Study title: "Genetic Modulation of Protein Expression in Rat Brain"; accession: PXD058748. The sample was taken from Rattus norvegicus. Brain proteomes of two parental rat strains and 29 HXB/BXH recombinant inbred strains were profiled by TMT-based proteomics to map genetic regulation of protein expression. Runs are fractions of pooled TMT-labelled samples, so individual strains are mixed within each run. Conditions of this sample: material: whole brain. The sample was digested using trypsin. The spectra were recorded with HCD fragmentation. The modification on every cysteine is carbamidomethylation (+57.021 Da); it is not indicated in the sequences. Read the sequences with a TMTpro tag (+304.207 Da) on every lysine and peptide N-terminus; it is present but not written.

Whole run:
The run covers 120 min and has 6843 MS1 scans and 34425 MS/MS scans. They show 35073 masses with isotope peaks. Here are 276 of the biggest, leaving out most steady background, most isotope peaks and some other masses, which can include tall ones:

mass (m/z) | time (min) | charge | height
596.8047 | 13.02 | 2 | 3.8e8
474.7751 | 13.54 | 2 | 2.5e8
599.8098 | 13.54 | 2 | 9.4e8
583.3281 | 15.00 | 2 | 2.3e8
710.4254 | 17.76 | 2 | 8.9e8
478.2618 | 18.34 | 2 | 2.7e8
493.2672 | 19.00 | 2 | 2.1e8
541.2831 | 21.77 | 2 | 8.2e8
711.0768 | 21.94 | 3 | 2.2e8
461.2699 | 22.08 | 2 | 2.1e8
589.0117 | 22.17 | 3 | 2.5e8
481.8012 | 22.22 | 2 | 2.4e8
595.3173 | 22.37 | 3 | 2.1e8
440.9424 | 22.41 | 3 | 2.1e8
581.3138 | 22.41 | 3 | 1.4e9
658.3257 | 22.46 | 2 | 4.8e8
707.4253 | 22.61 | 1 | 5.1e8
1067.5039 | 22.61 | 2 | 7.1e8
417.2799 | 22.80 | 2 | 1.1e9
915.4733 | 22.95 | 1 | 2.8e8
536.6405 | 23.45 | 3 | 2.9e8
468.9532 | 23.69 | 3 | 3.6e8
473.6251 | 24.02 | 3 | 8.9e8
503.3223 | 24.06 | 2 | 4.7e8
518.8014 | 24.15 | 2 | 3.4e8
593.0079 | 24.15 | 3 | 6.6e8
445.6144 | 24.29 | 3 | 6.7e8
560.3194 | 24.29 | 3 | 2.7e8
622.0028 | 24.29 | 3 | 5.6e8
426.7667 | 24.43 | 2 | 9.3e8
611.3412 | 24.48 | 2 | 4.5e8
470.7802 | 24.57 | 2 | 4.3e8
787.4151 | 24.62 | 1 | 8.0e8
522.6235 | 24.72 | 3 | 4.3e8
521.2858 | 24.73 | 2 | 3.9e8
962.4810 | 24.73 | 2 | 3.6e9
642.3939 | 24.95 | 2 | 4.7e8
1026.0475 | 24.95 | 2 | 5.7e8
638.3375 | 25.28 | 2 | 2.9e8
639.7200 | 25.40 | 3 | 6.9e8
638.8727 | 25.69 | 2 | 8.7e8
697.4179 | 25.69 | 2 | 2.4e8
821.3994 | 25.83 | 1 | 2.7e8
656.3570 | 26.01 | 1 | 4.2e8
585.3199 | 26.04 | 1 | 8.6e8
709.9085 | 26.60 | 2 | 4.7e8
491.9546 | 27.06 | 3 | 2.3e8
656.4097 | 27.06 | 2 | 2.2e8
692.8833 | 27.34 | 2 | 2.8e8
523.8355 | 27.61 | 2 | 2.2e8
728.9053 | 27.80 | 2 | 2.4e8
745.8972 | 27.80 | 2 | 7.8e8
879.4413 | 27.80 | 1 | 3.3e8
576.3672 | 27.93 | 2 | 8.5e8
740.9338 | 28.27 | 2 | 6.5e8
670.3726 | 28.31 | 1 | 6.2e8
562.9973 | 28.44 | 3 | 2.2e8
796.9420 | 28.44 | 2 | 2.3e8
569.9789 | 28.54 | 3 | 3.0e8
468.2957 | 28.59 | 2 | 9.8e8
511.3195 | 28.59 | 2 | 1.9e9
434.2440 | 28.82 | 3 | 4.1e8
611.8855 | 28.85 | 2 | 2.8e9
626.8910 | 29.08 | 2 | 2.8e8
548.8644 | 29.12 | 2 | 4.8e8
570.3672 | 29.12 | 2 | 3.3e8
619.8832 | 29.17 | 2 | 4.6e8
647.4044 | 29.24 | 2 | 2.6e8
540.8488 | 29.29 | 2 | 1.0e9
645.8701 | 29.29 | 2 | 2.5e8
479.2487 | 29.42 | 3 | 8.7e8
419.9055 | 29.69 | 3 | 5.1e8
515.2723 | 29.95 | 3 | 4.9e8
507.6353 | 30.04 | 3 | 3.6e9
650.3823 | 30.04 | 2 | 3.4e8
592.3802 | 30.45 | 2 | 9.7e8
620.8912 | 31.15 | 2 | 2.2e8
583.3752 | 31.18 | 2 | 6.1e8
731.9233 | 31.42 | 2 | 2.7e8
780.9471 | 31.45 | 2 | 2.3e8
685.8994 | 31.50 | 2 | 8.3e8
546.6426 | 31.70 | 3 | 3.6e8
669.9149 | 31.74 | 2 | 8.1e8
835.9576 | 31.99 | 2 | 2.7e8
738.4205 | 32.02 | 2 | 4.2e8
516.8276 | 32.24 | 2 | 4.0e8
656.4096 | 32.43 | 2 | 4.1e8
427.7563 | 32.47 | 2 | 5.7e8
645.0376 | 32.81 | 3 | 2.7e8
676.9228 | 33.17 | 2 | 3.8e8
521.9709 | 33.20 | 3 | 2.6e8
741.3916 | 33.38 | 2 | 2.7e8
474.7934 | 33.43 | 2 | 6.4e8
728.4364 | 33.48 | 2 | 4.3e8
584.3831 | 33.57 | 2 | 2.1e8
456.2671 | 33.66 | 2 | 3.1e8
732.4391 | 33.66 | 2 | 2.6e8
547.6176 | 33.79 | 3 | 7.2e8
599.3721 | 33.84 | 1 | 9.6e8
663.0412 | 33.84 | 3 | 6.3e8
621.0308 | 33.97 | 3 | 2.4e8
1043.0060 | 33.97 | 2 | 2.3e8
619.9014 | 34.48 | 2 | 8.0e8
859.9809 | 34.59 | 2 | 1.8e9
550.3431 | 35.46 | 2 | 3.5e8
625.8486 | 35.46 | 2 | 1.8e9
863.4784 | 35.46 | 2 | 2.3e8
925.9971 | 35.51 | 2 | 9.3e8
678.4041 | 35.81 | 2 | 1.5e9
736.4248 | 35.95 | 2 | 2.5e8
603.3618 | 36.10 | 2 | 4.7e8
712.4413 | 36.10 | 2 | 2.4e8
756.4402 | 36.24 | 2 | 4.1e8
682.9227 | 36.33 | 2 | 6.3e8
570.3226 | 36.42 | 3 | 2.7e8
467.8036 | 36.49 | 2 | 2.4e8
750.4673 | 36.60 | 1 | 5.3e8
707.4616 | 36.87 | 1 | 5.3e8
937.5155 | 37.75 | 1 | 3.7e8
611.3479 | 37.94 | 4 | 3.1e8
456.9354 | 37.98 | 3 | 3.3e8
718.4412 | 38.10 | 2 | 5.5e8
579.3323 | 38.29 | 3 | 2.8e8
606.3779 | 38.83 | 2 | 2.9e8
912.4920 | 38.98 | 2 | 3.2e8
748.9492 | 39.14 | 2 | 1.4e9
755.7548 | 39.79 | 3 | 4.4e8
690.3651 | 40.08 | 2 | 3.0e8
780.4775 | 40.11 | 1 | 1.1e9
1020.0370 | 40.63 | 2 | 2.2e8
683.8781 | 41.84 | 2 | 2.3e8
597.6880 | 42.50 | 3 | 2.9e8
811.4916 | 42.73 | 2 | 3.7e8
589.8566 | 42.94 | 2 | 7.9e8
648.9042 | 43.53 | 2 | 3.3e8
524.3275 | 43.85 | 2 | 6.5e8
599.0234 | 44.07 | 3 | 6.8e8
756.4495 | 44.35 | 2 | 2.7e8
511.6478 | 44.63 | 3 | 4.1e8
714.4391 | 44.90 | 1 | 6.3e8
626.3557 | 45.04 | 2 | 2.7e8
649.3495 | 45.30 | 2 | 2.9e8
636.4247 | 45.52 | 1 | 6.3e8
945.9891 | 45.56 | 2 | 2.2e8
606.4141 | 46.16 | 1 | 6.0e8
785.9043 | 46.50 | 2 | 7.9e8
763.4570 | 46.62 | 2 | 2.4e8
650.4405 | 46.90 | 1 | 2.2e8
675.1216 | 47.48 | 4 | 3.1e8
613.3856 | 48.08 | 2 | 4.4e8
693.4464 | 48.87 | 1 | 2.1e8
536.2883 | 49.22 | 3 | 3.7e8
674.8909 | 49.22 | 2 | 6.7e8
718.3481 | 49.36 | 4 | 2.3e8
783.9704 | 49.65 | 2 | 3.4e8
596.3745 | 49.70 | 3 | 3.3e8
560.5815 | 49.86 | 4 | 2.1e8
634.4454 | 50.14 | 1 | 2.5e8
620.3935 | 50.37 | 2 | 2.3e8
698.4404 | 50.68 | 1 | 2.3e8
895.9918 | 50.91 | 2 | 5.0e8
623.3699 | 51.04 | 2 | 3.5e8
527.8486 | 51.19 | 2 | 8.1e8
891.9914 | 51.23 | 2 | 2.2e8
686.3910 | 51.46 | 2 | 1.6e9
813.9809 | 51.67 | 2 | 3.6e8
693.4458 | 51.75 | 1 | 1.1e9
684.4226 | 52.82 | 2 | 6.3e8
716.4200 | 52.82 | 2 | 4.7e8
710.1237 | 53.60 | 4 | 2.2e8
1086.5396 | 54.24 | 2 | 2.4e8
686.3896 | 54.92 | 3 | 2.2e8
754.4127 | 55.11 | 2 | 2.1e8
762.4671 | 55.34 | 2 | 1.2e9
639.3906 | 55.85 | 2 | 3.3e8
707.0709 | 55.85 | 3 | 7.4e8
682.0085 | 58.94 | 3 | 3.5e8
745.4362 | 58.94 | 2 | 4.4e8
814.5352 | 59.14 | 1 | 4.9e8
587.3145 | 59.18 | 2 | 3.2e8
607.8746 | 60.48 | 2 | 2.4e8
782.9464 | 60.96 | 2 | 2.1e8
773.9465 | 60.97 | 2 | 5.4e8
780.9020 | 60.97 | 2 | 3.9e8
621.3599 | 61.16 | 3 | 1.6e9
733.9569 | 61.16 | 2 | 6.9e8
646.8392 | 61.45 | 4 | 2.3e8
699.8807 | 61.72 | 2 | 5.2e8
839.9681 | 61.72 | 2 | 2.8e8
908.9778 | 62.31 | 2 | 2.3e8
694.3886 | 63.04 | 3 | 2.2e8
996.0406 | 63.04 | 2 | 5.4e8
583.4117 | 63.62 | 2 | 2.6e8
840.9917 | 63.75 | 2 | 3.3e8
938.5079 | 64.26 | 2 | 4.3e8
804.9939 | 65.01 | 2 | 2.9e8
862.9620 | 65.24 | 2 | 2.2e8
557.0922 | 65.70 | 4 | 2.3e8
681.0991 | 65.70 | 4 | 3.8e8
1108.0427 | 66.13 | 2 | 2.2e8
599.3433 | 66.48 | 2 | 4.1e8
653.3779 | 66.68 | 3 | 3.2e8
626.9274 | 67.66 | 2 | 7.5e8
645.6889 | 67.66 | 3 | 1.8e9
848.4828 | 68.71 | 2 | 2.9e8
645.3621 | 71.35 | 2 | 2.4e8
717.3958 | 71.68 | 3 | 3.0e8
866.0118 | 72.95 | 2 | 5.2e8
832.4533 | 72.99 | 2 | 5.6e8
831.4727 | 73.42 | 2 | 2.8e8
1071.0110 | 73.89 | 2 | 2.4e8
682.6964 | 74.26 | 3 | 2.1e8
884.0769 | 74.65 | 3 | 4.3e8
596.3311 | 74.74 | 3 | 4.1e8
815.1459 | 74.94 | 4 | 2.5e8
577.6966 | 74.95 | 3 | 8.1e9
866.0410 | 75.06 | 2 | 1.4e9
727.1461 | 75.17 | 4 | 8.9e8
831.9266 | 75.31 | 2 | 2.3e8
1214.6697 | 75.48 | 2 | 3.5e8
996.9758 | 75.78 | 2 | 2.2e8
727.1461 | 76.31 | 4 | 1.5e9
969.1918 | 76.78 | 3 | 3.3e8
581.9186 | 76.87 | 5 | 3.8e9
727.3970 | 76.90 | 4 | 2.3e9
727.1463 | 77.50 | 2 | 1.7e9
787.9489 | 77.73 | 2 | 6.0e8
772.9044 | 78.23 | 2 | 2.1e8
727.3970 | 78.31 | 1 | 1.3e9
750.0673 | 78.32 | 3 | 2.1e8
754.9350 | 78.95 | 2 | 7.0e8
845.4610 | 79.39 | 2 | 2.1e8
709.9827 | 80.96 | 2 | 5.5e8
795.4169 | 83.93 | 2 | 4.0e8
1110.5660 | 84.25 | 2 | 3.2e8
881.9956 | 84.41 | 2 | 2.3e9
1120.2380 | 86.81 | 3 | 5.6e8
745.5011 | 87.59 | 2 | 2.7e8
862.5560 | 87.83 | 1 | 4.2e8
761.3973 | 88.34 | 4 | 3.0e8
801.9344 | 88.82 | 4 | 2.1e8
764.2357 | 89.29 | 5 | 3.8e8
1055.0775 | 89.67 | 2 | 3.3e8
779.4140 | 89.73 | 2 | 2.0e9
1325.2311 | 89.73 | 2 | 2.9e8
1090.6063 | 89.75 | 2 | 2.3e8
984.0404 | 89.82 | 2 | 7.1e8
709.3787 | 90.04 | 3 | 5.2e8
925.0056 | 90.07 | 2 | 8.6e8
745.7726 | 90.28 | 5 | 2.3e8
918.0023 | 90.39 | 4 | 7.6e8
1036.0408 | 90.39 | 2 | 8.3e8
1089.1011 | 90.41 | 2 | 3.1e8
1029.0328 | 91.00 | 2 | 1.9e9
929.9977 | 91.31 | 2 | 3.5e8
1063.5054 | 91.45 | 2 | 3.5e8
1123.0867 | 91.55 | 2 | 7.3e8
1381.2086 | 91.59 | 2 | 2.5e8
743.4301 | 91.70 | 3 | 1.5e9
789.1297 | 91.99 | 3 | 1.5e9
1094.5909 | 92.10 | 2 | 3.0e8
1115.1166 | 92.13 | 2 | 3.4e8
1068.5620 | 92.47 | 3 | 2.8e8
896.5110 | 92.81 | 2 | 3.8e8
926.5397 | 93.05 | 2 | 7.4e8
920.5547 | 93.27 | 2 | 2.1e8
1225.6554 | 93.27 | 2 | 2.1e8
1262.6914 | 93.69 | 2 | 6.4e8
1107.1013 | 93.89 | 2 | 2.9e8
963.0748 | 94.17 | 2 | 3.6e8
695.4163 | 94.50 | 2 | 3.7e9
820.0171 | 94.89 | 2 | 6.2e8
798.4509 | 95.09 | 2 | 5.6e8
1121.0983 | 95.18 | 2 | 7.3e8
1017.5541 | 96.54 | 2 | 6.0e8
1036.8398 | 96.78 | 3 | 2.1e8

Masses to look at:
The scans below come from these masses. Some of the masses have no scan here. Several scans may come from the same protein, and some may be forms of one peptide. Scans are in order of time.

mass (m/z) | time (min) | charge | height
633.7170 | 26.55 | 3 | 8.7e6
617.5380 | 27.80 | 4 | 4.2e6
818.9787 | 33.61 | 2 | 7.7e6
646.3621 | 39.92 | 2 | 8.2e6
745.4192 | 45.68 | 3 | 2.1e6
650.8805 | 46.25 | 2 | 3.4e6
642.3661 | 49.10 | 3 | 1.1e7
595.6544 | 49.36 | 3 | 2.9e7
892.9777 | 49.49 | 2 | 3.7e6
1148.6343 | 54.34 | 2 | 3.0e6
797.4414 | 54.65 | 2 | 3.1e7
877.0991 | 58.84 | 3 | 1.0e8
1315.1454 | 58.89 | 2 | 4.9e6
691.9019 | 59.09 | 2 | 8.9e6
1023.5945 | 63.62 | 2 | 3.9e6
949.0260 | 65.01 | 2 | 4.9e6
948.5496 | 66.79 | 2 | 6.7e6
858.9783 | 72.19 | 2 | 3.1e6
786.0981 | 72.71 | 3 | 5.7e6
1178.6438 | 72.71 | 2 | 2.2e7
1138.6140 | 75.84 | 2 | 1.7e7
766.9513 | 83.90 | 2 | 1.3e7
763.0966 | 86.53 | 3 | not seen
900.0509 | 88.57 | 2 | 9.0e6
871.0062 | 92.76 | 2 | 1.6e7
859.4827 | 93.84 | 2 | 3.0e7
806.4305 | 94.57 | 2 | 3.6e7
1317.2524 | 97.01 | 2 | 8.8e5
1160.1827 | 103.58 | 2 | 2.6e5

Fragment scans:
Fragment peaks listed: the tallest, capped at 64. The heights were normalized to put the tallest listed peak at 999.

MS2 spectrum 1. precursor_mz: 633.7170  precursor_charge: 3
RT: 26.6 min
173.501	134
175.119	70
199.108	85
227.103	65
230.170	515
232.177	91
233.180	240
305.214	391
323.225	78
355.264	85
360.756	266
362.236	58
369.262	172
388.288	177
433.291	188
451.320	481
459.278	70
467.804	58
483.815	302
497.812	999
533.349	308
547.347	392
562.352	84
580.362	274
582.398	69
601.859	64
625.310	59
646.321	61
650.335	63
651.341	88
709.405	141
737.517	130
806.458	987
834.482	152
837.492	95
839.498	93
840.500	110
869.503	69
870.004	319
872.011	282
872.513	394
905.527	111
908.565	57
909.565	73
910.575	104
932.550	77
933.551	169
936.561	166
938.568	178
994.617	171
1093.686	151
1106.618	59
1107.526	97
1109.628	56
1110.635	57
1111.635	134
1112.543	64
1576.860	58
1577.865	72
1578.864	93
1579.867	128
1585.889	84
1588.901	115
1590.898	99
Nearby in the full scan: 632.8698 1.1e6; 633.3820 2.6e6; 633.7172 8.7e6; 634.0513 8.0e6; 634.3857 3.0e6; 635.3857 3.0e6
Peak identities: 305.21 tag ion, 369.26 b1^2+, 433.29 b2^2+, 451.32 y1, 497.81 b3^2+, 547.35 b4^2+, 562.35 y2-18, 580.36 y2, 709.41 y3, 737.52 b1, 806.46 y4, 905.53 y5, 994.62 b3, 1093.69 b4
Putative peptide: KQEVPEEK
Estimated confidence: high
Alternatives: n/a
From: HECT domain E3 ubiquitin protein ligase 4 (Hectd4, A0A8I5ZZM0)

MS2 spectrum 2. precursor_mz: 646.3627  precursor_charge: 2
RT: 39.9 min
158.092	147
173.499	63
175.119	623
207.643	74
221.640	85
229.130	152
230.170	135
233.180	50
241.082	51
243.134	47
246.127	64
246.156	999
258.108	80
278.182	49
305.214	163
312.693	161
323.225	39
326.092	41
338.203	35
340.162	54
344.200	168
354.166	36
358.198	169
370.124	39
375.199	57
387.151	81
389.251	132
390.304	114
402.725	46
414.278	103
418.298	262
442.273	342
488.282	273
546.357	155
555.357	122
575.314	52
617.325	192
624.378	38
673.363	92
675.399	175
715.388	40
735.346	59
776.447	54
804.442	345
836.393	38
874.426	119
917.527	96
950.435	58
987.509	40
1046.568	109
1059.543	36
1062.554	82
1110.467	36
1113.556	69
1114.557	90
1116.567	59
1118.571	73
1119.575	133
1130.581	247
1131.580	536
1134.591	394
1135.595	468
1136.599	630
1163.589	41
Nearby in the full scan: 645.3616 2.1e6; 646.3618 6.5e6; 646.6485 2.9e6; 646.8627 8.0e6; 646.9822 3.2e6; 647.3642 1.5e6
Peak identities: 158.09 y1-17, 175.12 y1, 229.13 y2-17, 246.16 y2, 305.21 tag ion, 375.20 y3, 387.15 internal-QEE, 390.30 a1, 418.30 b1, 488.28 y4, 546.36 b2, 617.33 y5, 675.40 b3, 776.45 a4, 804.44 b4, 874.43 y7, 917.53 b5, 1046.57 b6
Putative peptide: LQEELEAR
Estimated confidence: high
Alternatives: n/a
From: Myosin phosphatase Rho interacting protein (Mprip, A0A0G2JUR5)

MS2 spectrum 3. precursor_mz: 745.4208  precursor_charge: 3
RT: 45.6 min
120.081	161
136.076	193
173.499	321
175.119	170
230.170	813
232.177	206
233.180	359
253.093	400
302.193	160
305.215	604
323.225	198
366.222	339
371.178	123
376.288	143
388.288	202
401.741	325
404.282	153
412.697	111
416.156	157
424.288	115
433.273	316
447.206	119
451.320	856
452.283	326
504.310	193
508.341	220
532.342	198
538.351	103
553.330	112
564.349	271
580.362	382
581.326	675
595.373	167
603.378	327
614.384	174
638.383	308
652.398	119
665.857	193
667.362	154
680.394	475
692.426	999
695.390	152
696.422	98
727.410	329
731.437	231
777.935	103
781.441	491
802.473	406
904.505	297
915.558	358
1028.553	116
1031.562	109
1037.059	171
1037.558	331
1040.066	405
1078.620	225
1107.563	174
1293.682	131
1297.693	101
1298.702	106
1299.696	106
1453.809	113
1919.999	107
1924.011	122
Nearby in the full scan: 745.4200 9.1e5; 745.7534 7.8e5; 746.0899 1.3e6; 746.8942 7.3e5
Peak identities: 120.08 imm. F, 305.22 tag ion, 424.29 a1, 451.32 y1, 452.28 b1, 553.33 a2, 564.35 y4^2+, 580.36 y2, 581.33 b2, 652.40 a3, 680.39 b3, 695.39 y3, 727.41 y7^2+, 777.94 y8^2+, 781.44 b4, 1107.56 b7, 1453.81 y7
Putative peptide: FEVTPNDKDEK
Estimated confidence: high
Alternatives: n/a
From: Diacylglycerol kinase (Dgkb, A0A8I5ZWT2)

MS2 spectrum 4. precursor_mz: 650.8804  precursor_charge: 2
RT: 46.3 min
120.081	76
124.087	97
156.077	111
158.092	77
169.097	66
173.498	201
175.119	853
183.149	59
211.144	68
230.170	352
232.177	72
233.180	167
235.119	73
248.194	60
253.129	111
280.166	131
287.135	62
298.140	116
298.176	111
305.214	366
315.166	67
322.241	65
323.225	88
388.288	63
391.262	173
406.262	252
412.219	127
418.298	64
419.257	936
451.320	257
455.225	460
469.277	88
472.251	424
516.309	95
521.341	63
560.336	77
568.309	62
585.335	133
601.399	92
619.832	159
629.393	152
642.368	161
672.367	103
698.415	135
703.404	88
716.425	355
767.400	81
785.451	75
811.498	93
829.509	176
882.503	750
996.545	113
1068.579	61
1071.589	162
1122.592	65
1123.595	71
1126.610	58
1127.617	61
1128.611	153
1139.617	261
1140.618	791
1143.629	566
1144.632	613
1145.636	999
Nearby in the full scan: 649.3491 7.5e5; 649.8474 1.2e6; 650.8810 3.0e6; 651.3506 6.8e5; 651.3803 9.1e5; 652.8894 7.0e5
Peak identities: 158.09 y1-17, 169.10 internal-PA, 175.12 y1, 183.15 internal-PL-28, 211.14 internal-PL, 280.17 internal-PLS-18, 287.14 y2-17, 298.14 internal-PAE, 298.18 internal-PLS, 305.21 tag ion, 391.26 a1, 419.26 b1, 455.23 y4-17, 472.25 y4, 516.31 b2, 568.31 y5-17, 585.34 y5, 601.40 a3, 629.39 b3, 642.37 prec-17^2+, 672.37 y6, 698.42 b4-18, 716.43 b4, 785.45 y7, 811.50 b5-18, 829.51 b5, 882.50 y8
Putative peptide: NPLSLPAER
Estimated confidence: high
Alternatives: n/a
From: Son of sevenless homolog 1 (Drosophila) (Sos1, A6H9Q3)

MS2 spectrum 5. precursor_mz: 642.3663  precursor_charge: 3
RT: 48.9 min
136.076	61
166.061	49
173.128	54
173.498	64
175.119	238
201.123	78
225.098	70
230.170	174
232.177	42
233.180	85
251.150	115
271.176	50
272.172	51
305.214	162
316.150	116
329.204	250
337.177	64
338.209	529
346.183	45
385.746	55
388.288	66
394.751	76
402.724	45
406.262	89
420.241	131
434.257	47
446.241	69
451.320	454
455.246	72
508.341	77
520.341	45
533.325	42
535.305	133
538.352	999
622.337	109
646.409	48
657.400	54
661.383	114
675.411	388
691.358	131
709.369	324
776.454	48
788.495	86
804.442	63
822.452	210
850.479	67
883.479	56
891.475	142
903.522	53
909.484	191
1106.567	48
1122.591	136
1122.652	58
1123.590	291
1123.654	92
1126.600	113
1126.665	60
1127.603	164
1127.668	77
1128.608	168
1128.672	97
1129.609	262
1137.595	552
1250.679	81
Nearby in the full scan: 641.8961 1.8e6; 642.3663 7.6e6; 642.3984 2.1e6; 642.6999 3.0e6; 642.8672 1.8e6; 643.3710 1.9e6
Peak identities: 173.13 internal-SL-28, 201.12 internal-SL, 225.10 internal-HS, 251.15 internal-IH, 305.21 tag ion, 316.15 internal-SLD, 329.20 y3-18^2+, 338.21 y3^2+, 385.75 y4-18^2+, 394.75 y4^2+, 406.26 b1, 451.32 y1, 520.34 y2-18, 535.31 b2, 538.35 y2, 622.34 b3, 657.40 y3-18, 675.41 y3, 691.36 b4-18, 709.37 b4, 788.50 y4, 804.44 b5-18, 822.45 b5, 891.48 b6-18, 903.52 y5, 909.48 b6, 1137.60 b8, 1250.68 b9
Putative peptide: TESSLSLDIHSK
Estimated confidence: high
Alternatives: n/a
From: Signal-induced proliferation-associated 1-like protein 1 (Sipa1l1, O35412)

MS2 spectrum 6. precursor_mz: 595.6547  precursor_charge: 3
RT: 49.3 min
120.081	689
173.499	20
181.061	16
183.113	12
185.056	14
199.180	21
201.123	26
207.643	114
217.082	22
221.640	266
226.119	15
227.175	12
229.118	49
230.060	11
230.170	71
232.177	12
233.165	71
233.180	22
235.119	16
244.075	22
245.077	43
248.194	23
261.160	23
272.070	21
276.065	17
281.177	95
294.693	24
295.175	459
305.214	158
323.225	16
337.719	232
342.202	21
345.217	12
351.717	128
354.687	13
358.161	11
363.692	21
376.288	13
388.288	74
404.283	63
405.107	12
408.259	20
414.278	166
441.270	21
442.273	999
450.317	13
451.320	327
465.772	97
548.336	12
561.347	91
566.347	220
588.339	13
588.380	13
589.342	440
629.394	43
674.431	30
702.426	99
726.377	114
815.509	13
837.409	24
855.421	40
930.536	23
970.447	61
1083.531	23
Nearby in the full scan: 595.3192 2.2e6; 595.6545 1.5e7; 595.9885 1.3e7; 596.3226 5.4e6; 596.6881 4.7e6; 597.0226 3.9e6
Peak identities: 120.08 imm. F, 199.18 internal-IL-28, 201.12 internal-LD-28, 217.08 internal-DE-28, 221.64 b1^2+, 227.18 internal-IL, 229.12 internal-LD, 233.17 internal-FI-28, 245.08 internal-DE, 261.16 internal-FI, 276.07 internal-CD, 295.18 b2^2+, 305.21 tag ion, 342.20 internal-ILD, 351.72 b3^2+, 354.69 y3-18^2+, 358.16 internal-LDE, 363.69 y3^2+, 405.11 internal-DEC, 408.26 b4^2+, 414.28 a1, 442.27 b1, 451.32 y1, 465.77 b5^2+, 548.34 y2-18, 561.35 a2, 566.35 y2, 589.34 b2, 674.43 a3, 702.43 b3, 726.38 y3, 815.51 b4, 837.41 y4-18, 855.42 y4, 930.54 b5, 970.45 y5, 1083.53 y6
Putative peptide: HFILDECDK
Estimated confidence: high
Alternatives: n/a
From: Spliceosome RNA helicase Ddx39b (Ddx39b, Q63413)

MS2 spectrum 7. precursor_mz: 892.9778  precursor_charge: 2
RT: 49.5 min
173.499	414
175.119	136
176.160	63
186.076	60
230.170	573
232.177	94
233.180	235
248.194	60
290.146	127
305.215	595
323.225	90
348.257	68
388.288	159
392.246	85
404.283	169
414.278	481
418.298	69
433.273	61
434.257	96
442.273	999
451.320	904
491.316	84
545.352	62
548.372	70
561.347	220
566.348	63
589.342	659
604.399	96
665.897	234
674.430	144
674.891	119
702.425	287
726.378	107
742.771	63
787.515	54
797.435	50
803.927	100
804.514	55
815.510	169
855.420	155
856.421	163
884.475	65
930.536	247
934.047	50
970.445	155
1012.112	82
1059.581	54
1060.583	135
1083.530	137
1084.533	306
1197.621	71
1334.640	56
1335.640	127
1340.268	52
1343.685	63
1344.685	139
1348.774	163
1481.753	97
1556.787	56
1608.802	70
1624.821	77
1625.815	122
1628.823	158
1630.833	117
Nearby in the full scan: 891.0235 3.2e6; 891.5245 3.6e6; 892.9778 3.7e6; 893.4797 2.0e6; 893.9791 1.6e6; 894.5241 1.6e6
The same neutral mass as scan 6, at another charge and at about the same time. The peaks in common include that scan's b4, b5, y1, y2, y3, y4, y5 and y6.
Peak identities: 305.22 tag ion, 414.28 a1, 442.27 b1, 451.32 y1, 561.35 a2, 566.35 y2, 589.34 b2, 674.43 a3, 702.43 b3, 726.38 y3, 787.52 a4, 815.51 b4, 855.42 y4, 856.42 y4 isotope, 930.54 b5, 970.45 y5, 1059.58 b6, 1083.53 y6, 1334.64 b8, 1343.69 y8
Putative peptide: HFILDECDK
Estimated confidence: high
Alternatives: n/a
From: Spliceosome RNA helicase Ddx39b (Ddx39b, Q63413)

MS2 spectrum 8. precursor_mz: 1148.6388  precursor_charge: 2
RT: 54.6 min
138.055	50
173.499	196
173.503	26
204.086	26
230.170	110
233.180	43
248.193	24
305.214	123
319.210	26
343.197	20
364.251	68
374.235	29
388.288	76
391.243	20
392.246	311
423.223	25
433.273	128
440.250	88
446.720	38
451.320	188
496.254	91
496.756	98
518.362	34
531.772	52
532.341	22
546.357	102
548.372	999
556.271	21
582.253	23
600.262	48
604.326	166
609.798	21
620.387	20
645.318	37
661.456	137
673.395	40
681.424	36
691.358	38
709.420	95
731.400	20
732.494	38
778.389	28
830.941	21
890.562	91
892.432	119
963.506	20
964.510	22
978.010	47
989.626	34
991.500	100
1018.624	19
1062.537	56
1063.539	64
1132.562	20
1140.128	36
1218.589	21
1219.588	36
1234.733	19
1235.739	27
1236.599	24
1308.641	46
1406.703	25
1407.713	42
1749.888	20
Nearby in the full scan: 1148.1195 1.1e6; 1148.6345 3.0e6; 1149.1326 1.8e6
Peak identities: 305.21 tag ion, 343.20 internal-GTAL, 364.25 a1, 392.25 b1, 451.32 y1, 548.37 y2, 600.26 internal-PDSSNV, 604.33 b3, 661.46 y3, 691.36 b4, 732.49 y4, 778.39 b5, 890.56 y6, 892.43 b6, 963.51 a7, 964.51 a7 isotope, 989.63 y7, 991.50 b7, 1062.54 b8, 1063.54 b8 isotope, 1140.13 prec-17^2+, 1218.59 b10-18, 1234.73 y10, 1235.74 y10 isotope, 1236.60 b10, 1406.70 b12, 1407.71 b12 isotope
Putative peptide: SPDSSNVASSAVGTALPK
Estimated confidence: high
Alternatives: n/a
From: HECT domain E3 ubiquitin protein ligase 4 (Hectd4, A0A8I5ZZM0)

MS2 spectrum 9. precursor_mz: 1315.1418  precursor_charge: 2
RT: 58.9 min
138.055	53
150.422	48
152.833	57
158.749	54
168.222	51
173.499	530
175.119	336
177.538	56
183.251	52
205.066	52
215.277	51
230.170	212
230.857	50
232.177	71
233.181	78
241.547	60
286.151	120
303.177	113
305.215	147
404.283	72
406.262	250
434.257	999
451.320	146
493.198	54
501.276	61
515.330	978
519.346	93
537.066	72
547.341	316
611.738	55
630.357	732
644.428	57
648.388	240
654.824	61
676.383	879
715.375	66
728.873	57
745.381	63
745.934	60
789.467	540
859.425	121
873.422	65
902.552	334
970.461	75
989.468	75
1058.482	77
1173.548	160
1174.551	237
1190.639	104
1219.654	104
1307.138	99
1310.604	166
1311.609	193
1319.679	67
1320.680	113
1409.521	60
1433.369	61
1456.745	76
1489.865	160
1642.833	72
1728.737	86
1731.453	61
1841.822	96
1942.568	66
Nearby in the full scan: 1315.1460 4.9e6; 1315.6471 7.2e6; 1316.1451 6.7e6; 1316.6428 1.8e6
Peak identities: 175.12 y1, 286.15 y2-17, 303.18 y2, 305.22 tag ion, 406.26 a1, 434.26 b1, 515.33 y4, 519.35 a2, 547.34 b2, 630.36 y5, 648.39 a3, 676.38 b3, 728.87 b9^2+, 745.38 y6, 789.47 b4, 859.43 y7, 902.55 b5, 970.46 y8-18, 1173.55 y10, 1190.64 b7, 1310.60 y11, 1311.61 y11 isotope, 1319.68 b8, 1456.75 b9
Putative peptide: EIELLCQEHGQENDDLVQR
Estimated confidence: high
Alternatives: n/a
From: Microtubule-associated protein RP/EB family member 2 (Mapre2, Q3B8Q0)

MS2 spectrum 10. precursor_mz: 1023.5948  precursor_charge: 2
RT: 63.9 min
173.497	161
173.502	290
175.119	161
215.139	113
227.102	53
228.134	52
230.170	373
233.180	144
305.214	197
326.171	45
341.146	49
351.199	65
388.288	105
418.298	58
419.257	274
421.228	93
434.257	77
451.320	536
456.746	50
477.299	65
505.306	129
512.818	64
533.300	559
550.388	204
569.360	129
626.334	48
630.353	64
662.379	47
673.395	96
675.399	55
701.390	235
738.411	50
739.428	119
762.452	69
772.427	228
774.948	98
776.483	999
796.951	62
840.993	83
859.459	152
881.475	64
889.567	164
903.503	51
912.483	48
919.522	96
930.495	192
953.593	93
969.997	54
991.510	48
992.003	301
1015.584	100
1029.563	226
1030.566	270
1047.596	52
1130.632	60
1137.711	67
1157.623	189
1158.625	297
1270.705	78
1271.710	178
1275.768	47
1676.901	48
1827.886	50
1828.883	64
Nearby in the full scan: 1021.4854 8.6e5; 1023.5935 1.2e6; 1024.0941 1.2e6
Peak identities: 227.10 internal-PE, 228.13 internal-VQ, 305.21 tag ion, 326.17 internal-PEV, 419.26 b1, 451.32 y1, 505.31 a2, 533.30 b2, 550.39 y2, 630.35 b3, 673.40 a4, 701.39 b4, 772.43 b5, 776.48 y4, 859.46 b6, 889.57 y5, 912.48 b7-18, 930.50 b7, 1029.56 b8, 1030.57 b8 isotope, 1157.62 b9, 1270.71 b10
Putative peptide: NNPAASAVQIPEVK
Estimated confidence: high
Alternatives: n/a
From: Zinc finger RNA-binding protein (Zfr, A0A8L2RAI7)

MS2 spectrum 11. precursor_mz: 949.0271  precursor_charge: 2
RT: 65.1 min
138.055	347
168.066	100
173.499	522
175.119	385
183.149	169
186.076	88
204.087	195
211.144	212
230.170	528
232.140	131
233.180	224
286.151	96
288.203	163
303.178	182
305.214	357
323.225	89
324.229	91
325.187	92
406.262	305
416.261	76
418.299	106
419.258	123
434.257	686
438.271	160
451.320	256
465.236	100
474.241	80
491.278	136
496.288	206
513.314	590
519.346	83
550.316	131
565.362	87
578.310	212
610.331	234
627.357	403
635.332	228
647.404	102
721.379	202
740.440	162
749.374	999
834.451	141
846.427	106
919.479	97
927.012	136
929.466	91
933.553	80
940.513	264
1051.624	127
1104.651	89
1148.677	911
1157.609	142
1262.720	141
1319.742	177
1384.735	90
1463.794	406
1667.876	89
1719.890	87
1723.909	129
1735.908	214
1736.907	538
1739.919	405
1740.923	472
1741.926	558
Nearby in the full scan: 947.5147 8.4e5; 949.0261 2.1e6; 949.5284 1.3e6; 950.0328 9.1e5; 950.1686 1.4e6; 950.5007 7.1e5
Peak identities: 175.12 y1, 183.15 internal-PL-28, 211.14 internal-PL, 232.14 y2, 286.15 y3-17, 303.18 y3, 305.21 tag ion, 324.23 internal-PLI, 325.19 internal-INP, 406.26 a1, 416.26 y4, 434.26 b1, 438.27 internal-PLIN, 491.28 b2, 496.29 y5-17, 513.31 y5, 550.32 a3, 578.31 b3, 610.33 y6-17, 627.36 y6, 635.33 b4, 721.38 a5, 740.44 y7, 749.37 b5, 846.43 b6, 929.47 b7-18, 933.55 y9-17, 940.51 prec-17^2+, 1051.62 y10, 1148.68 y11, 1157.61 b9, 1262.72 y12, 1319.74 y13, 1384.74 b11, 1463.79 y15
Putative peptide: EGSGNPTPLINPLAGR
Estimated confidence: high
Alternatives: n/a
From: CCR4-NOT transcription complex, subunit 2 (Cnot2, A0A8I5Y9U2)

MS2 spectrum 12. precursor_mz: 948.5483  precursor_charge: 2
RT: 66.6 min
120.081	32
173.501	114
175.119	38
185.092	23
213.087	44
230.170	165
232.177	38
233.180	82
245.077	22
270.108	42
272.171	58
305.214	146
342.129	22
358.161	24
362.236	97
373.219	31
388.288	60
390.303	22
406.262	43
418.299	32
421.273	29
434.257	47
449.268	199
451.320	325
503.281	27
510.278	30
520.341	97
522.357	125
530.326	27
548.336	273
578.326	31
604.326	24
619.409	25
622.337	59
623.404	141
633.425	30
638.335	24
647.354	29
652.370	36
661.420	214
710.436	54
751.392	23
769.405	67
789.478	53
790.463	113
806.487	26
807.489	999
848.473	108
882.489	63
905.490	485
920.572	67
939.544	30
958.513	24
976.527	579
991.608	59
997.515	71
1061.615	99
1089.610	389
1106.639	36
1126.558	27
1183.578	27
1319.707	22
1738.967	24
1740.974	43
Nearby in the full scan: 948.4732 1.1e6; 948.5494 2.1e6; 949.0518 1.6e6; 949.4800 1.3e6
Peak identities: 185.09 internal-PS, 245.08 internal-ED, 305.21 tag ion, 358.16 internal-LED, 362.24 b1, 421.27 a2, 449.27 b2, 451.32 y1, 520.34 a3, 522.36 y2, 530.33 b3-18, 548.34 b3, 623.40 y3, 633.43 a4, 661.42 b4, 710.44 y4, 789.48 y5-18, 790.46 b5, 807.49 y5, 905.49 b6, 920.57 y6, 939.54 prec-18^2+, 958.51 b7-18, 976.53 b7, 991.61 y7, 1061.62 a8, 1089.61 b8, 1106.64 y8
Putative peptide: GSVLEDAIPSTAK
Estimated confidence: high
Alternatives: n/a
From: Signal-induced proliferation-associated 1-like protein 1 (Sipa1l1, O35412)

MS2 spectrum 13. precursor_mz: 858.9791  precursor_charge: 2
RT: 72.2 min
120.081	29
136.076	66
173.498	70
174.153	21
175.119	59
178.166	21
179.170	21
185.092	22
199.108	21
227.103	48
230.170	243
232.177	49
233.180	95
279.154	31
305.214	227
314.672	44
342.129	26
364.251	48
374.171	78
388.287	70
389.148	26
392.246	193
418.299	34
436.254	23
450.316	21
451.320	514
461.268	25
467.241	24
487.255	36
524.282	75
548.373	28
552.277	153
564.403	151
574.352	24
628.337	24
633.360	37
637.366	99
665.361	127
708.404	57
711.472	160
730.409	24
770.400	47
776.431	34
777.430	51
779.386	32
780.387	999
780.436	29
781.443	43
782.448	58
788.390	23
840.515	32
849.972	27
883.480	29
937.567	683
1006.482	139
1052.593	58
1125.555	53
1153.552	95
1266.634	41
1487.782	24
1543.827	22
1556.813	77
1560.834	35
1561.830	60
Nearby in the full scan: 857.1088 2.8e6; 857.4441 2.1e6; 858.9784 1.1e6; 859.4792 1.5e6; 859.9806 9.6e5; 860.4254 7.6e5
Peak identities: 120.08 imm. F, 199.11 internal-PE-28, 227.10 internal-PE, 305.21 tag ion, 342.13 internal-DPE, 364.25 a1, 374.17 internal-PEF, 389.15 internal-CLD, 392.25 b1, 451.32 y1, 487.26 internal-PEFL, 524.28 a2, 552.28 b2, 564.40 y2, 637.37 a3, 665.36 b3, 711.47 y3, 780.39 b4, 840.52 y4, 849.97 prec-18^2+, 937.57 y5, 1006.48 b6, 1052.59 y6, 1125.56 a7, 1153.55 b7, 1266.63 b8
Putative peptide: SCLDPEFLK
Estimated confidence: high
Alternatives: n/a
From: Rho guanine nucleotide exchange factor 17 (Arhgef17, A0A0G2JXT9)

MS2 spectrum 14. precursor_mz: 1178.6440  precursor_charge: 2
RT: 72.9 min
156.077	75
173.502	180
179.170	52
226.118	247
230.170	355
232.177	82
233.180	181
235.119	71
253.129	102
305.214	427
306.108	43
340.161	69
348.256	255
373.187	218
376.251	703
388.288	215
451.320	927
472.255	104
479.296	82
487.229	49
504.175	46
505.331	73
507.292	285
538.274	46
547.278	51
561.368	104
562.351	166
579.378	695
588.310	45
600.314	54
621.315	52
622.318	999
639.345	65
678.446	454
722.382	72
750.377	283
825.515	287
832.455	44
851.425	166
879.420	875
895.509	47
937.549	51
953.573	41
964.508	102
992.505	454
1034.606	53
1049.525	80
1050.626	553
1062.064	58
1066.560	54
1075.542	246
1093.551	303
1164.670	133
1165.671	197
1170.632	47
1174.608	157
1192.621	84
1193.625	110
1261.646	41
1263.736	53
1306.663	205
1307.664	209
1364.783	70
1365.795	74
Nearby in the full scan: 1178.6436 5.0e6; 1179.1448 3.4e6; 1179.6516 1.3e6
Peak identities: 226.12 internal-PQ, 305.21 tag ion, 340.16 internal-NPQ, 348.26 a1, 373.19 internal-PQF, 376.25 b1, 451.32 y1, 472.26 internal-PQFV, 479.30 a2, 487.23 internal-NPQF, 504.18 internal-MDQE, 507.29 b2, 561.37 y2-18, 562.35 y2-17, 579.38 y2, 600.31 internal-PQFVQ, 622.32 b3, 678.45 y3, 722.38 a4, 750.38 b4, 825.52 y4, 851.43 a5, 879.42 b5, 953.57 y5, 964.51 a6, 992.51 b6, 1050.63 y6, 1075.54 b7-18, 1093.55 b7, 1164.67 y7, 1174.61 b8-18, 1192.62 b8, 1193.63 b8 isotope, 1263.74 y8, 1306.66 b9, 1307.66 b9 isotope, 1364.78 y9, 1365.80 y9 isotope
Putative peptide: AMDQEITVNPQFVQK
Estimated confidence: high
Alternatives: n/a
From: COP9 signalosome complex subunit 3 (Cops3, Q68FW9)

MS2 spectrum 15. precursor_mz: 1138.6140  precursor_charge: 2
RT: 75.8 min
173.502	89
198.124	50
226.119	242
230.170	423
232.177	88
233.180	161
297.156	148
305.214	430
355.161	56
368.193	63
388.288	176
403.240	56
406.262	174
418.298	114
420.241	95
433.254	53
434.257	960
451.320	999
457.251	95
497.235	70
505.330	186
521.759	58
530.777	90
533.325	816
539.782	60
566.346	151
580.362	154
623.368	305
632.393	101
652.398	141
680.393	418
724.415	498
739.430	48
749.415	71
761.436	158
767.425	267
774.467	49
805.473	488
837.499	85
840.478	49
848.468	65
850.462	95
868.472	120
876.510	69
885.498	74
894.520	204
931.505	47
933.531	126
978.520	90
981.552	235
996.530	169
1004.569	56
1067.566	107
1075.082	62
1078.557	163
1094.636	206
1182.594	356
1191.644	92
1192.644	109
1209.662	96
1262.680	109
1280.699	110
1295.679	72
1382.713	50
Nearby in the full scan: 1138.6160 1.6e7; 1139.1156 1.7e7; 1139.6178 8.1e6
Peak identities: 305.21 tag ion, 406.26 a1, 434.26 b1, 451.32 y1, 505.33 a2, 533.33 b2, 566.35 y2, 623.37 y3, 652.40 a3, 680.39 b3, 724.42 y4, 739.43 a4, 749.42 b4-18, 767.43 b4, 837.50 y5, 840.48 a5, 850.46 b5-18, 868.47 b5, 876.51 y6-18, 894.52 y6, 978.52 b6-18, 981.55 y7, 996.53 b6, 1067.57 b7, 1094.64 y8, 1182.59 b8, 1191.64 y9-18, 1192.64 y9-17, 1209.66 y9, 1262.68 y10-18, 1280.70 y10, 1295.68 b9, 1382.71 b10
Putative peptide: EVFSTQADLSGITGDK
Estimated confidence: high
Alternatives: n/a
From: a variant or close relative of Serine (or cysteine) proteinase inhibitor, clade A, member 3C (Serpina3c, A0A0G2JSK1)

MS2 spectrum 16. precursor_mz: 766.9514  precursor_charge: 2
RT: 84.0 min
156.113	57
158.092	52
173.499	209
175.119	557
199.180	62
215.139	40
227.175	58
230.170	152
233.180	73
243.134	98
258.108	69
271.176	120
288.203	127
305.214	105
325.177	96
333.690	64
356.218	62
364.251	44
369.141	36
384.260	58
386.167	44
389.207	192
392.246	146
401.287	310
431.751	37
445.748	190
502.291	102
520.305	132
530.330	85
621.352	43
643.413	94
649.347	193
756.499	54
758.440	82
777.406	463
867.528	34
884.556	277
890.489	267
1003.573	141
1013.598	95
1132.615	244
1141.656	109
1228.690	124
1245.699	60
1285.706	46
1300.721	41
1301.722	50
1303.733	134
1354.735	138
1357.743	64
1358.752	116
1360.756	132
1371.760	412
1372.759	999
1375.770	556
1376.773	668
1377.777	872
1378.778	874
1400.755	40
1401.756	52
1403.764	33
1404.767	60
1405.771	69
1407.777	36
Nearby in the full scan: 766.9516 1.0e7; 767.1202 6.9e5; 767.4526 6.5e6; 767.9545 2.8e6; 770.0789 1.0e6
Peak identities: 158.09 y1-17, 175.12 y1, 271.18 y2-17, 288.20 y2, 305.21 tag ion, 356.22 internal-ILE, 364.25 a1, 384.26 y3-17, 386.17 internal-QEQ, 392.25 b1, 401.29 y3, 502.29 b2-18, 520.31 b2, 530.33 y4, 621.35 a3, 643.41 y5, 649.35 b3, 756.50 y6, 758.44 prec-17^2+, 777.41 b4, 867.53 y7-17, 884.56 y7, 890.49 b5, 1003.57 b6, 1013.60 y8, 1132.62 b7, 1141.66 y9, 1245.70 b8
Putative peptide: SQEQILEILR
Estimated confidence: high
Alternatives: n/a
From: Nucleoprotein TPR (Tpr, F1MA98)

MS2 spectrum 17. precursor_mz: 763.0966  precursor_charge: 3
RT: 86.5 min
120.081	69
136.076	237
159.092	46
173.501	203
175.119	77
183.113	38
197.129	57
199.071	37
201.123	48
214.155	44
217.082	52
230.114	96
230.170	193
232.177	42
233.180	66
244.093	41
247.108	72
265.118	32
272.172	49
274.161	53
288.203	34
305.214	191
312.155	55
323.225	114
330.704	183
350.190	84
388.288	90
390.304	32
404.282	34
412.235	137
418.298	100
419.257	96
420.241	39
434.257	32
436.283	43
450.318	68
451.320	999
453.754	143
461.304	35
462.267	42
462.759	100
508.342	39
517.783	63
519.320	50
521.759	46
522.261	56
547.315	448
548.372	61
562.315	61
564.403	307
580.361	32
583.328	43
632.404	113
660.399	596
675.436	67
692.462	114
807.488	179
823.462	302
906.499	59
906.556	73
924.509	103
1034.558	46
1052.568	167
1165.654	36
Peak identities: 136.08 imm. Y, 183.11 internal-LS-18, 199.07 internal-SE-18, 201.12 internal-LS, 217.08 internal-SE, 230.11 internal-TQ, 244.09 internal-DQ, 247.11 internal-YT-18, 265.12 internal-YT, 305.21 tag ion, 419.26 b1, 451.32 y1, 519.32 a2, 547.32 b2, 564.40 y2, 632.40 a3, 660.40 b3, 675.44 y3-17, 692.46 y3, 807.49 y4, 823.46 b4, 906.50 b5-18, 906.56 y5, 924.51 b5, 1034.56 b6-18, 1052.57 b6, 1165.65 b7
Putative peptide: NQIYTQLSEVDQIK
Estimated confidence: high
Alternatives: n/a
From: Melanoma inhibitory activity protein 2 (Mia2, A0A8I5ZSK4)

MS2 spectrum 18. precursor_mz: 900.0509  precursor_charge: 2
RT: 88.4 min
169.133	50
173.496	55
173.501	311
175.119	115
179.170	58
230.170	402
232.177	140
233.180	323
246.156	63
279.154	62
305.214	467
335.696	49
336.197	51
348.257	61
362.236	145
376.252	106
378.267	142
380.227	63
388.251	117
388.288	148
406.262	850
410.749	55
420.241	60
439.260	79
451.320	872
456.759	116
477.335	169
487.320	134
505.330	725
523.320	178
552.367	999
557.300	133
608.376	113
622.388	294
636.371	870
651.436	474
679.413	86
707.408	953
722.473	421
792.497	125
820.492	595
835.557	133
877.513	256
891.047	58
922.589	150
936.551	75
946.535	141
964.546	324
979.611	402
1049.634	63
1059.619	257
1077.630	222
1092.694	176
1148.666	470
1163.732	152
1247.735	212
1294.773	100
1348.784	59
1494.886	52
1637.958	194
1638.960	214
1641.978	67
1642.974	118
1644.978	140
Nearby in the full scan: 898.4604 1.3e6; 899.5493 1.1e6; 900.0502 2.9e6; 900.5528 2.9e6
Peak identities: 305.21 tag ion, 378.27 a1, 406.26 b1, 451.32 y1, 477.34 a2, 487.32 b2-18, 505.33 b2, 552.37 y2, 608.38 a3, 636.37 b3, 651.44 y3, 679.41 a4, 707.41 b4, 722.47 y4, 792.50 a5, 820.49 b5, 835.56 y5, 877.51 b6, 891.05 prec-18^2+, 922.59 y6, 936.55 a7, 946.54 b7-18, 964.55 b7, 979.61 y7, 1049.63 a8, 1059.62 b8-18, 1077.63 b8, 1092.69 y8, 1148.67 b9, 1163.73 y9, 1247.74 b10, 1294.77 y10, 1348.78 b11
Putative peptide: TVMALGSLAVTK
Estimated confidence: high
Alternatives: n/a
From: Transgelin (Tagln, P31232)

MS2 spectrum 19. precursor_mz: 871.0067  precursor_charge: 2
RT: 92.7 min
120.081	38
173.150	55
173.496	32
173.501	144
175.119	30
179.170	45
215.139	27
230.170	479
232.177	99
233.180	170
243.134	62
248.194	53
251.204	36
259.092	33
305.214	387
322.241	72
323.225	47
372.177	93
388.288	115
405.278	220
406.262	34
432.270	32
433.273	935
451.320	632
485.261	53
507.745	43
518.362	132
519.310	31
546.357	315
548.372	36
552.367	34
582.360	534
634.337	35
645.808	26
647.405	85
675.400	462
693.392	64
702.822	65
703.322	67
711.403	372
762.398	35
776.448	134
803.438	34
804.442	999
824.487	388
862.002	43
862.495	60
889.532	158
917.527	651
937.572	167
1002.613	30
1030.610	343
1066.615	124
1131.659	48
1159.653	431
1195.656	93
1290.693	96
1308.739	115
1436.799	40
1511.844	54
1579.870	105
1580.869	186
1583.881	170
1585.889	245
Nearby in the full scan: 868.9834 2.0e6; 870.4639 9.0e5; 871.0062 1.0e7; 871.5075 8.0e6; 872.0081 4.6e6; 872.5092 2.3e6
Peak identities: 215.14 internal-LE-28, 243.13 internal-LE, 259.09 internal-EE, 305.21 tag ion, 372.18 internal-LEE, 405.28 a1, 433.27 b1, 451.32 y1, 485.26 internal-LEEI, 518.36 a2, 546.36 b2, 582.36 y2, 647.41 a3, 675.40 b3, 693.39 y3-18, 711.40 y3, 776.45 a4, 804.44 b4, 824.49 y4, 862.00 prec-18^2+, 862.50 prec-17^2+, 889.53 a5, 917.53 b5, 937.57 y5, 1002.61 a6, 1030.61 b6, 1066.62 y6, 1131.66 a7, 1159.65 b7, 1195.66 y7, 1290.69 b8, 1308.74 y8
Putative peptide: QLEEILEMK
Estimated confidence: high
Alternatives: n/a
From: ERC protein 2 (Erc2, Q8K3M6)

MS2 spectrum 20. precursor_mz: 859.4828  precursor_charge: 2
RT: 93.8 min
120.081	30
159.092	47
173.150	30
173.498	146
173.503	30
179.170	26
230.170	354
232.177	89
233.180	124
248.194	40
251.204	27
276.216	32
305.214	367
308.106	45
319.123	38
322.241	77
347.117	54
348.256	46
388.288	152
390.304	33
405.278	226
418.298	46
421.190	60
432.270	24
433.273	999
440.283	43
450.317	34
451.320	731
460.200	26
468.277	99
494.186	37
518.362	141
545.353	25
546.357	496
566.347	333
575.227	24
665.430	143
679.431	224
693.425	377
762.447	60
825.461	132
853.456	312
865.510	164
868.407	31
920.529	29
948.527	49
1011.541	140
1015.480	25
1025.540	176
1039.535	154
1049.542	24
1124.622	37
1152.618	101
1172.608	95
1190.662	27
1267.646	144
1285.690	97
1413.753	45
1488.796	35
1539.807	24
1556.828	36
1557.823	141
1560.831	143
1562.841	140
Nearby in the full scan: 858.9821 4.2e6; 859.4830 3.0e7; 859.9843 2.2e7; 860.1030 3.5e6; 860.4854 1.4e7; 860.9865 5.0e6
Peak identities: 120.08 imm. F, 159.09 imm. W, 305.21 tag ion, 308.11 internal-FC, 319.12 internal-CW-28, 347.12 internal-CW, 405.28 a1, 421.19 internal-LFC, 433.27 b1, 451.32 y1, 460.20 internal-CWL, 494.19 internal-FCW, 518.36 a2, 546.36 b2, 566.35 y2, 575.23 internal-CWLD, 665.43 a3, 679.43 y3, 693.43 b3, 825.46 a4, 853.46 b4, 865.51 y4, 1011.54 a5, 1025.54 y5, 1039.54 b5, 1124.62 a6, 1152.62 b6, 1172.61 y6, 1267.65 b7, 1285.69 y7
Putative peptide: QLFCWLDK
Estimated confidence: fairly high
Alternatives: QLFCWIDK, very low
Mass alone cannot separate the I and L versions.
From: Phosphatidylinositol transfer protein alpha isoform (Pitpna, P16446) (or a close relative)

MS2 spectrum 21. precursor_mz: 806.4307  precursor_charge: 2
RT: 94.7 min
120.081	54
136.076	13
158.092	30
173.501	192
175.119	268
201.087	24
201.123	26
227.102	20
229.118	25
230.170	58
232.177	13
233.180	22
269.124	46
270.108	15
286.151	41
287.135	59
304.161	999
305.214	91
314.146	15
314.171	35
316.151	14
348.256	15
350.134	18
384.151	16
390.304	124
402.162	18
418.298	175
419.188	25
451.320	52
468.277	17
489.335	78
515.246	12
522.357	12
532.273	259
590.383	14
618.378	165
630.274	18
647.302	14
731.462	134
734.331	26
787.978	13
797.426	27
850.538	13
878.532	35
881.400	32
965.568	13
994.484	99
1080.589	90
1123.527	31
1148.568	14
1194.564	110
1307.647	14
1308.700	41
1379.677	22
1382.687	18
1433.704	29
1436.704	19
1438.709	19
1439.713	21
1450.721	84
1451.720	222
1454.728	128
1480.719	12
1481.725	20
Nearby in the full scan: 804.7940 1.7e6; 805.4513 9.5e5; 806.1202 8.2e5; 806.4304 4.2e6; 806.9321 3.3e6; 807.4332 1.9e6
Peak identities: 120.08 imm. F, 158.09 y1-17, 175.12 y1, 201.09 internal-AE, 201.12 internal-DL-28, 229.12 internal-DL, 286.15 y2-18, 287.14 y2-17, 304.16 y2, 305.21 tag ion, 314.17 internal-AEL, 316.15 internal-SDL, 350.13 internal-FSD, 390.30 a1, 402.16 y3-17, 418.30 b1, 419.19 y3, 489.34 b2, 515.25 y4-17, 532.27 y4, 590.38 a3, 618.38 b3, 630.27 y5-17, 647.30 y5, 731.46 b4, 734.33 y6, 797.43 prec-18^2+, 850.54 a5, 878.53 b5, 881.40 y7, 965.57 b6, 994.48 y8, 1080.59 b7, 1123.53 y9, 1194.56 y10, 1308.70 b9
Putative peptide: IAELFSDLDER
Estimated confidence: high
Alternatives: n/a
From: Serine (or cysteine) proteinase inhibitor, clade A, member 3C (Serpina3c, A0A0G2JSK1)

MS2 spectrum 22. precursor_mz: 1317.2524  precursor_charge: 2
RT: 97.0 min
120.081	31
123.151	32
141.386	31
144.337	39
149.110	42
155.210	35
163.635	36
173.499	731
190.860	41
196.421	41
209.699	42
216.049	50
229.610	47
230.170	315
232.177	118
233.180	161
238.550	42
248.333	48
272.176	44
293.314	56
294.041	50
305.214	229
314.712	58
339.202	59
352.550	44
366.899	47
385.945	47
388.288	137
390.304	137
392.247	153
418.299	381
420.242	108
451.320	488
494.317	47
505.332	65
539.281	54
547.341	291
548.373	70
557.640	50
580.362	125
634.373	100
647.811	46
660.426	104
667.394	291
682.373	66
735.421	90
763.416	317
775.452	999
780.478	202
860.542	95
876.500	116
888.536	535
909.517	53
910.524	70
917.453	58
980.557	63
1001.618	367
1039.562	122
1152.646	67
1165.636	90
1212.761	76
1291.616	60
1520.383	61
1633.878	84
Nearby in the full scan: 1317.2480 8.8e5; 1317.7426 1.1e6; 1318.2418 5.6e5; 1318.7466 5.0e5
Peak identities: 305.21 tag ion, 339.20 internal-PLQ, 390.30 a1, 418.30 b1, 451.32 y1, 539.28 internal-PLQEA, 547.34 b2, 580.36 y2, 660.43 b3, 667.39 y3, 775.45 b4, 780.48 y4, 860.54 a5, 888.54 b5, 909.52 y5, 980.56 y6, 1001.62 b6, 1165.64 y8
Putative peptide: LELDILPLQEANAELSEK
Estimated confidence: high
Alternatives: n/a
From: Nucleoprotein TPR (Tpr, F1MA98)

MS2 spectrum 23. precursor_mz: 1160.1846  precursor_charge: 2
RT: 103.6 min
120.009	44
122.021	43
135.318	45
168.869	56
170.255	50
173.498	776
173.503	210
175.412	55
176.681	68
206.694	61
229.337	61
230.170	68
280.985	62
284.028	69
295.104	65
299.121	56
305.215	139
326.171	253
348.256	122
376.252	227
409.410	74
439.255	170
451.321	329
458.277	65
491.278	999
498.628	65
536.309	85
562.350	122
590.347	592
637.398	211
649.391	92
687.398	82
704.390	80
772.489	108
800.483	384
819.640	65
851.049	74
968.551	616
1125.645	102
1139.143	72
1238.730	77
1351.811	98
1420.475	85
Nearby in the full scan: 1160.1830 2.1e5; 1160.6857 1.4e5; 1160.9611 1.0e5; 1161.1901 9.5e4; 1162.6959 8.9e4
Peak identities: 305.22 tag ion, 326.17 internal-PLD, 348.26 a1, 376.25 b1, 439.26 internal-LPLD, 451.32 y1, 491.28 b2, 536.31 internal-PLPLD, 562.35 a3, 590.35 b3, 637.40 y2, 649.39 internal-PLPLDL, 687.40 b4, 772.49 a5, 800.48 b5, 968.55 y5, 1125.65 b8, 1238.73 b9, 1351.81 b10
Putative peptide: ADVPLPLDLLPSFWK
Estimated confidence: high
Alternatives: n/a
From: HECT domain E3 ubiquitin protein ligase 4 (Hectd4, A0A8I5ZZM0)

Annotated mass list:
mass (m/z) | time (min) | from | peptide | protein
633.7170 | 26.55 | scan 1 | KQEVPEEK | Hectd4
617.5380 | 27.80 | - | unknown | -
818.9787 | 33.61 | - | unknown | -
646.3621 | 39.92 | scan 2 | LQEELEAR | Mprip
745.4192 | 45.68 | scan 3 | FEVTPNDKDEK | Dgkb
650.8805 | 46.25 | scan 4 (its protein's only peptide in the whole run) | NPLSLPAER | Sos1 (rests on one peptide)
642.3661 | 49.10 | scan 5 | TESSLSLDIHSK | Sipa1l1
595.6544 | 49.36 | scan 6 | HFILDECDK | Ddx39b
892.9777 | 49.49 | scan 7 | HFILDECDK | Ddx39b
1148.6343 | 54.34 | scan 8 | SPDSSNVASSAVGTALPK | Hectd4
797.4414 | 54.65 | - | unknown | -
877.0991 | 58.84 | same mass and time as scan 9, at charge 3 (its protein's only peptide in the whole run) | EIELLCQEHGQENDDLVQR | Mapre2 (rests on one peptide)
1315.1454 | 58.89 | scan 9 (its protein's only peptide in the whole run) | EIELLCQEHGQENDDLVQR | Mapre2 (rests on one peptide)
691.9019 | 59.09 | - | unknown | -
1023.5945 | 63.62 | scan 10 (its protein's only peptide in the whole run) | NNPAASAVQIPEVK | Zfr (rests on one peptide)
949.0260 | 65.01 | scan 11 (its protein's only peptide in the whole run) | EGSGNPTPLINPLAGR | Cnot2 (rests on one peptide)
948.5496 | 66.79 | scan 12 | GSVLEDAIPSTAK | Sipa1l1
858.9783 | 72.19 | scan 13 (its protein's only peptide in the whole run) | SCLDPEFLK | Arhgef17 (rests on one peptide)
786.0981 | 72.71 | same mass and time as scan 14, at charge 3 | AMDQEITVNPQFVQK | Cops3
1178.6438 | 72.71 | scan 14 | AMDQEITVNPQFVQK | Cops3
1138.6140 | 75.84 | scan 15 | EVFSTQADLSGITGDK | a variant or close relative of Serpina3c
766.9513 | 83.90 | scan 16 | SQEQILEILR | Tpr
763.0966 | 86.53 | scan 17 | NQIYTQLSEVDQIK | Mia2
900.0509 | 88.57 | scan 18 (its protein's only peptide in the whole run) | TVMALGSLAVTK | Tagln (rests on one peptide)
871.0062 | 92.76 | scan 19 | QLEEILEMK | Erc2
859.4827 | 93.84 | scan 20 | QLFCWLDK | Pitpna (or a close relative)
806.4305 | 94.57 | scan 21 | IAELFSDLDER | Serpina3c
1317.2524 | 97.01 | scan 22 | LELDILPLQEANAELSEK | Tpr
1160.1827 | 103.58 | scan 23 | ADVPLPLDLLPSFWK | Hectd4

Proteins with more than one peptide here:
- Scans 1, 8 and 23: 3 peptides of HECT domain E3 ubiquitin protein ligase 4 (Hectd4, A0A8I5ZZM0). These scans cover residues 2853-2870, 3910-3917 and 4224-4238 of its 4506 residues.
- Scans 5 and 12: 2 peptides of Signal-induced proliferation-associated 1-like protein 1 (Sipa1l1, O35412). These scans cover residues 549-561 and 1406-1417 of its 1822 residues.
- Scans 15 and 21: 2 peptides of Serine (or cysteine) proteinase inhibitor, clade A, member 3C (Serpina3c, A0A0G2JSK1) or of its close relatives.
- Scans 16 and 22: 2 peptides of Nucleoprotein TPR (Tpr, F1MA98). These scans cover residues 1192-1201 and 1300-1317 of its 2360 residues.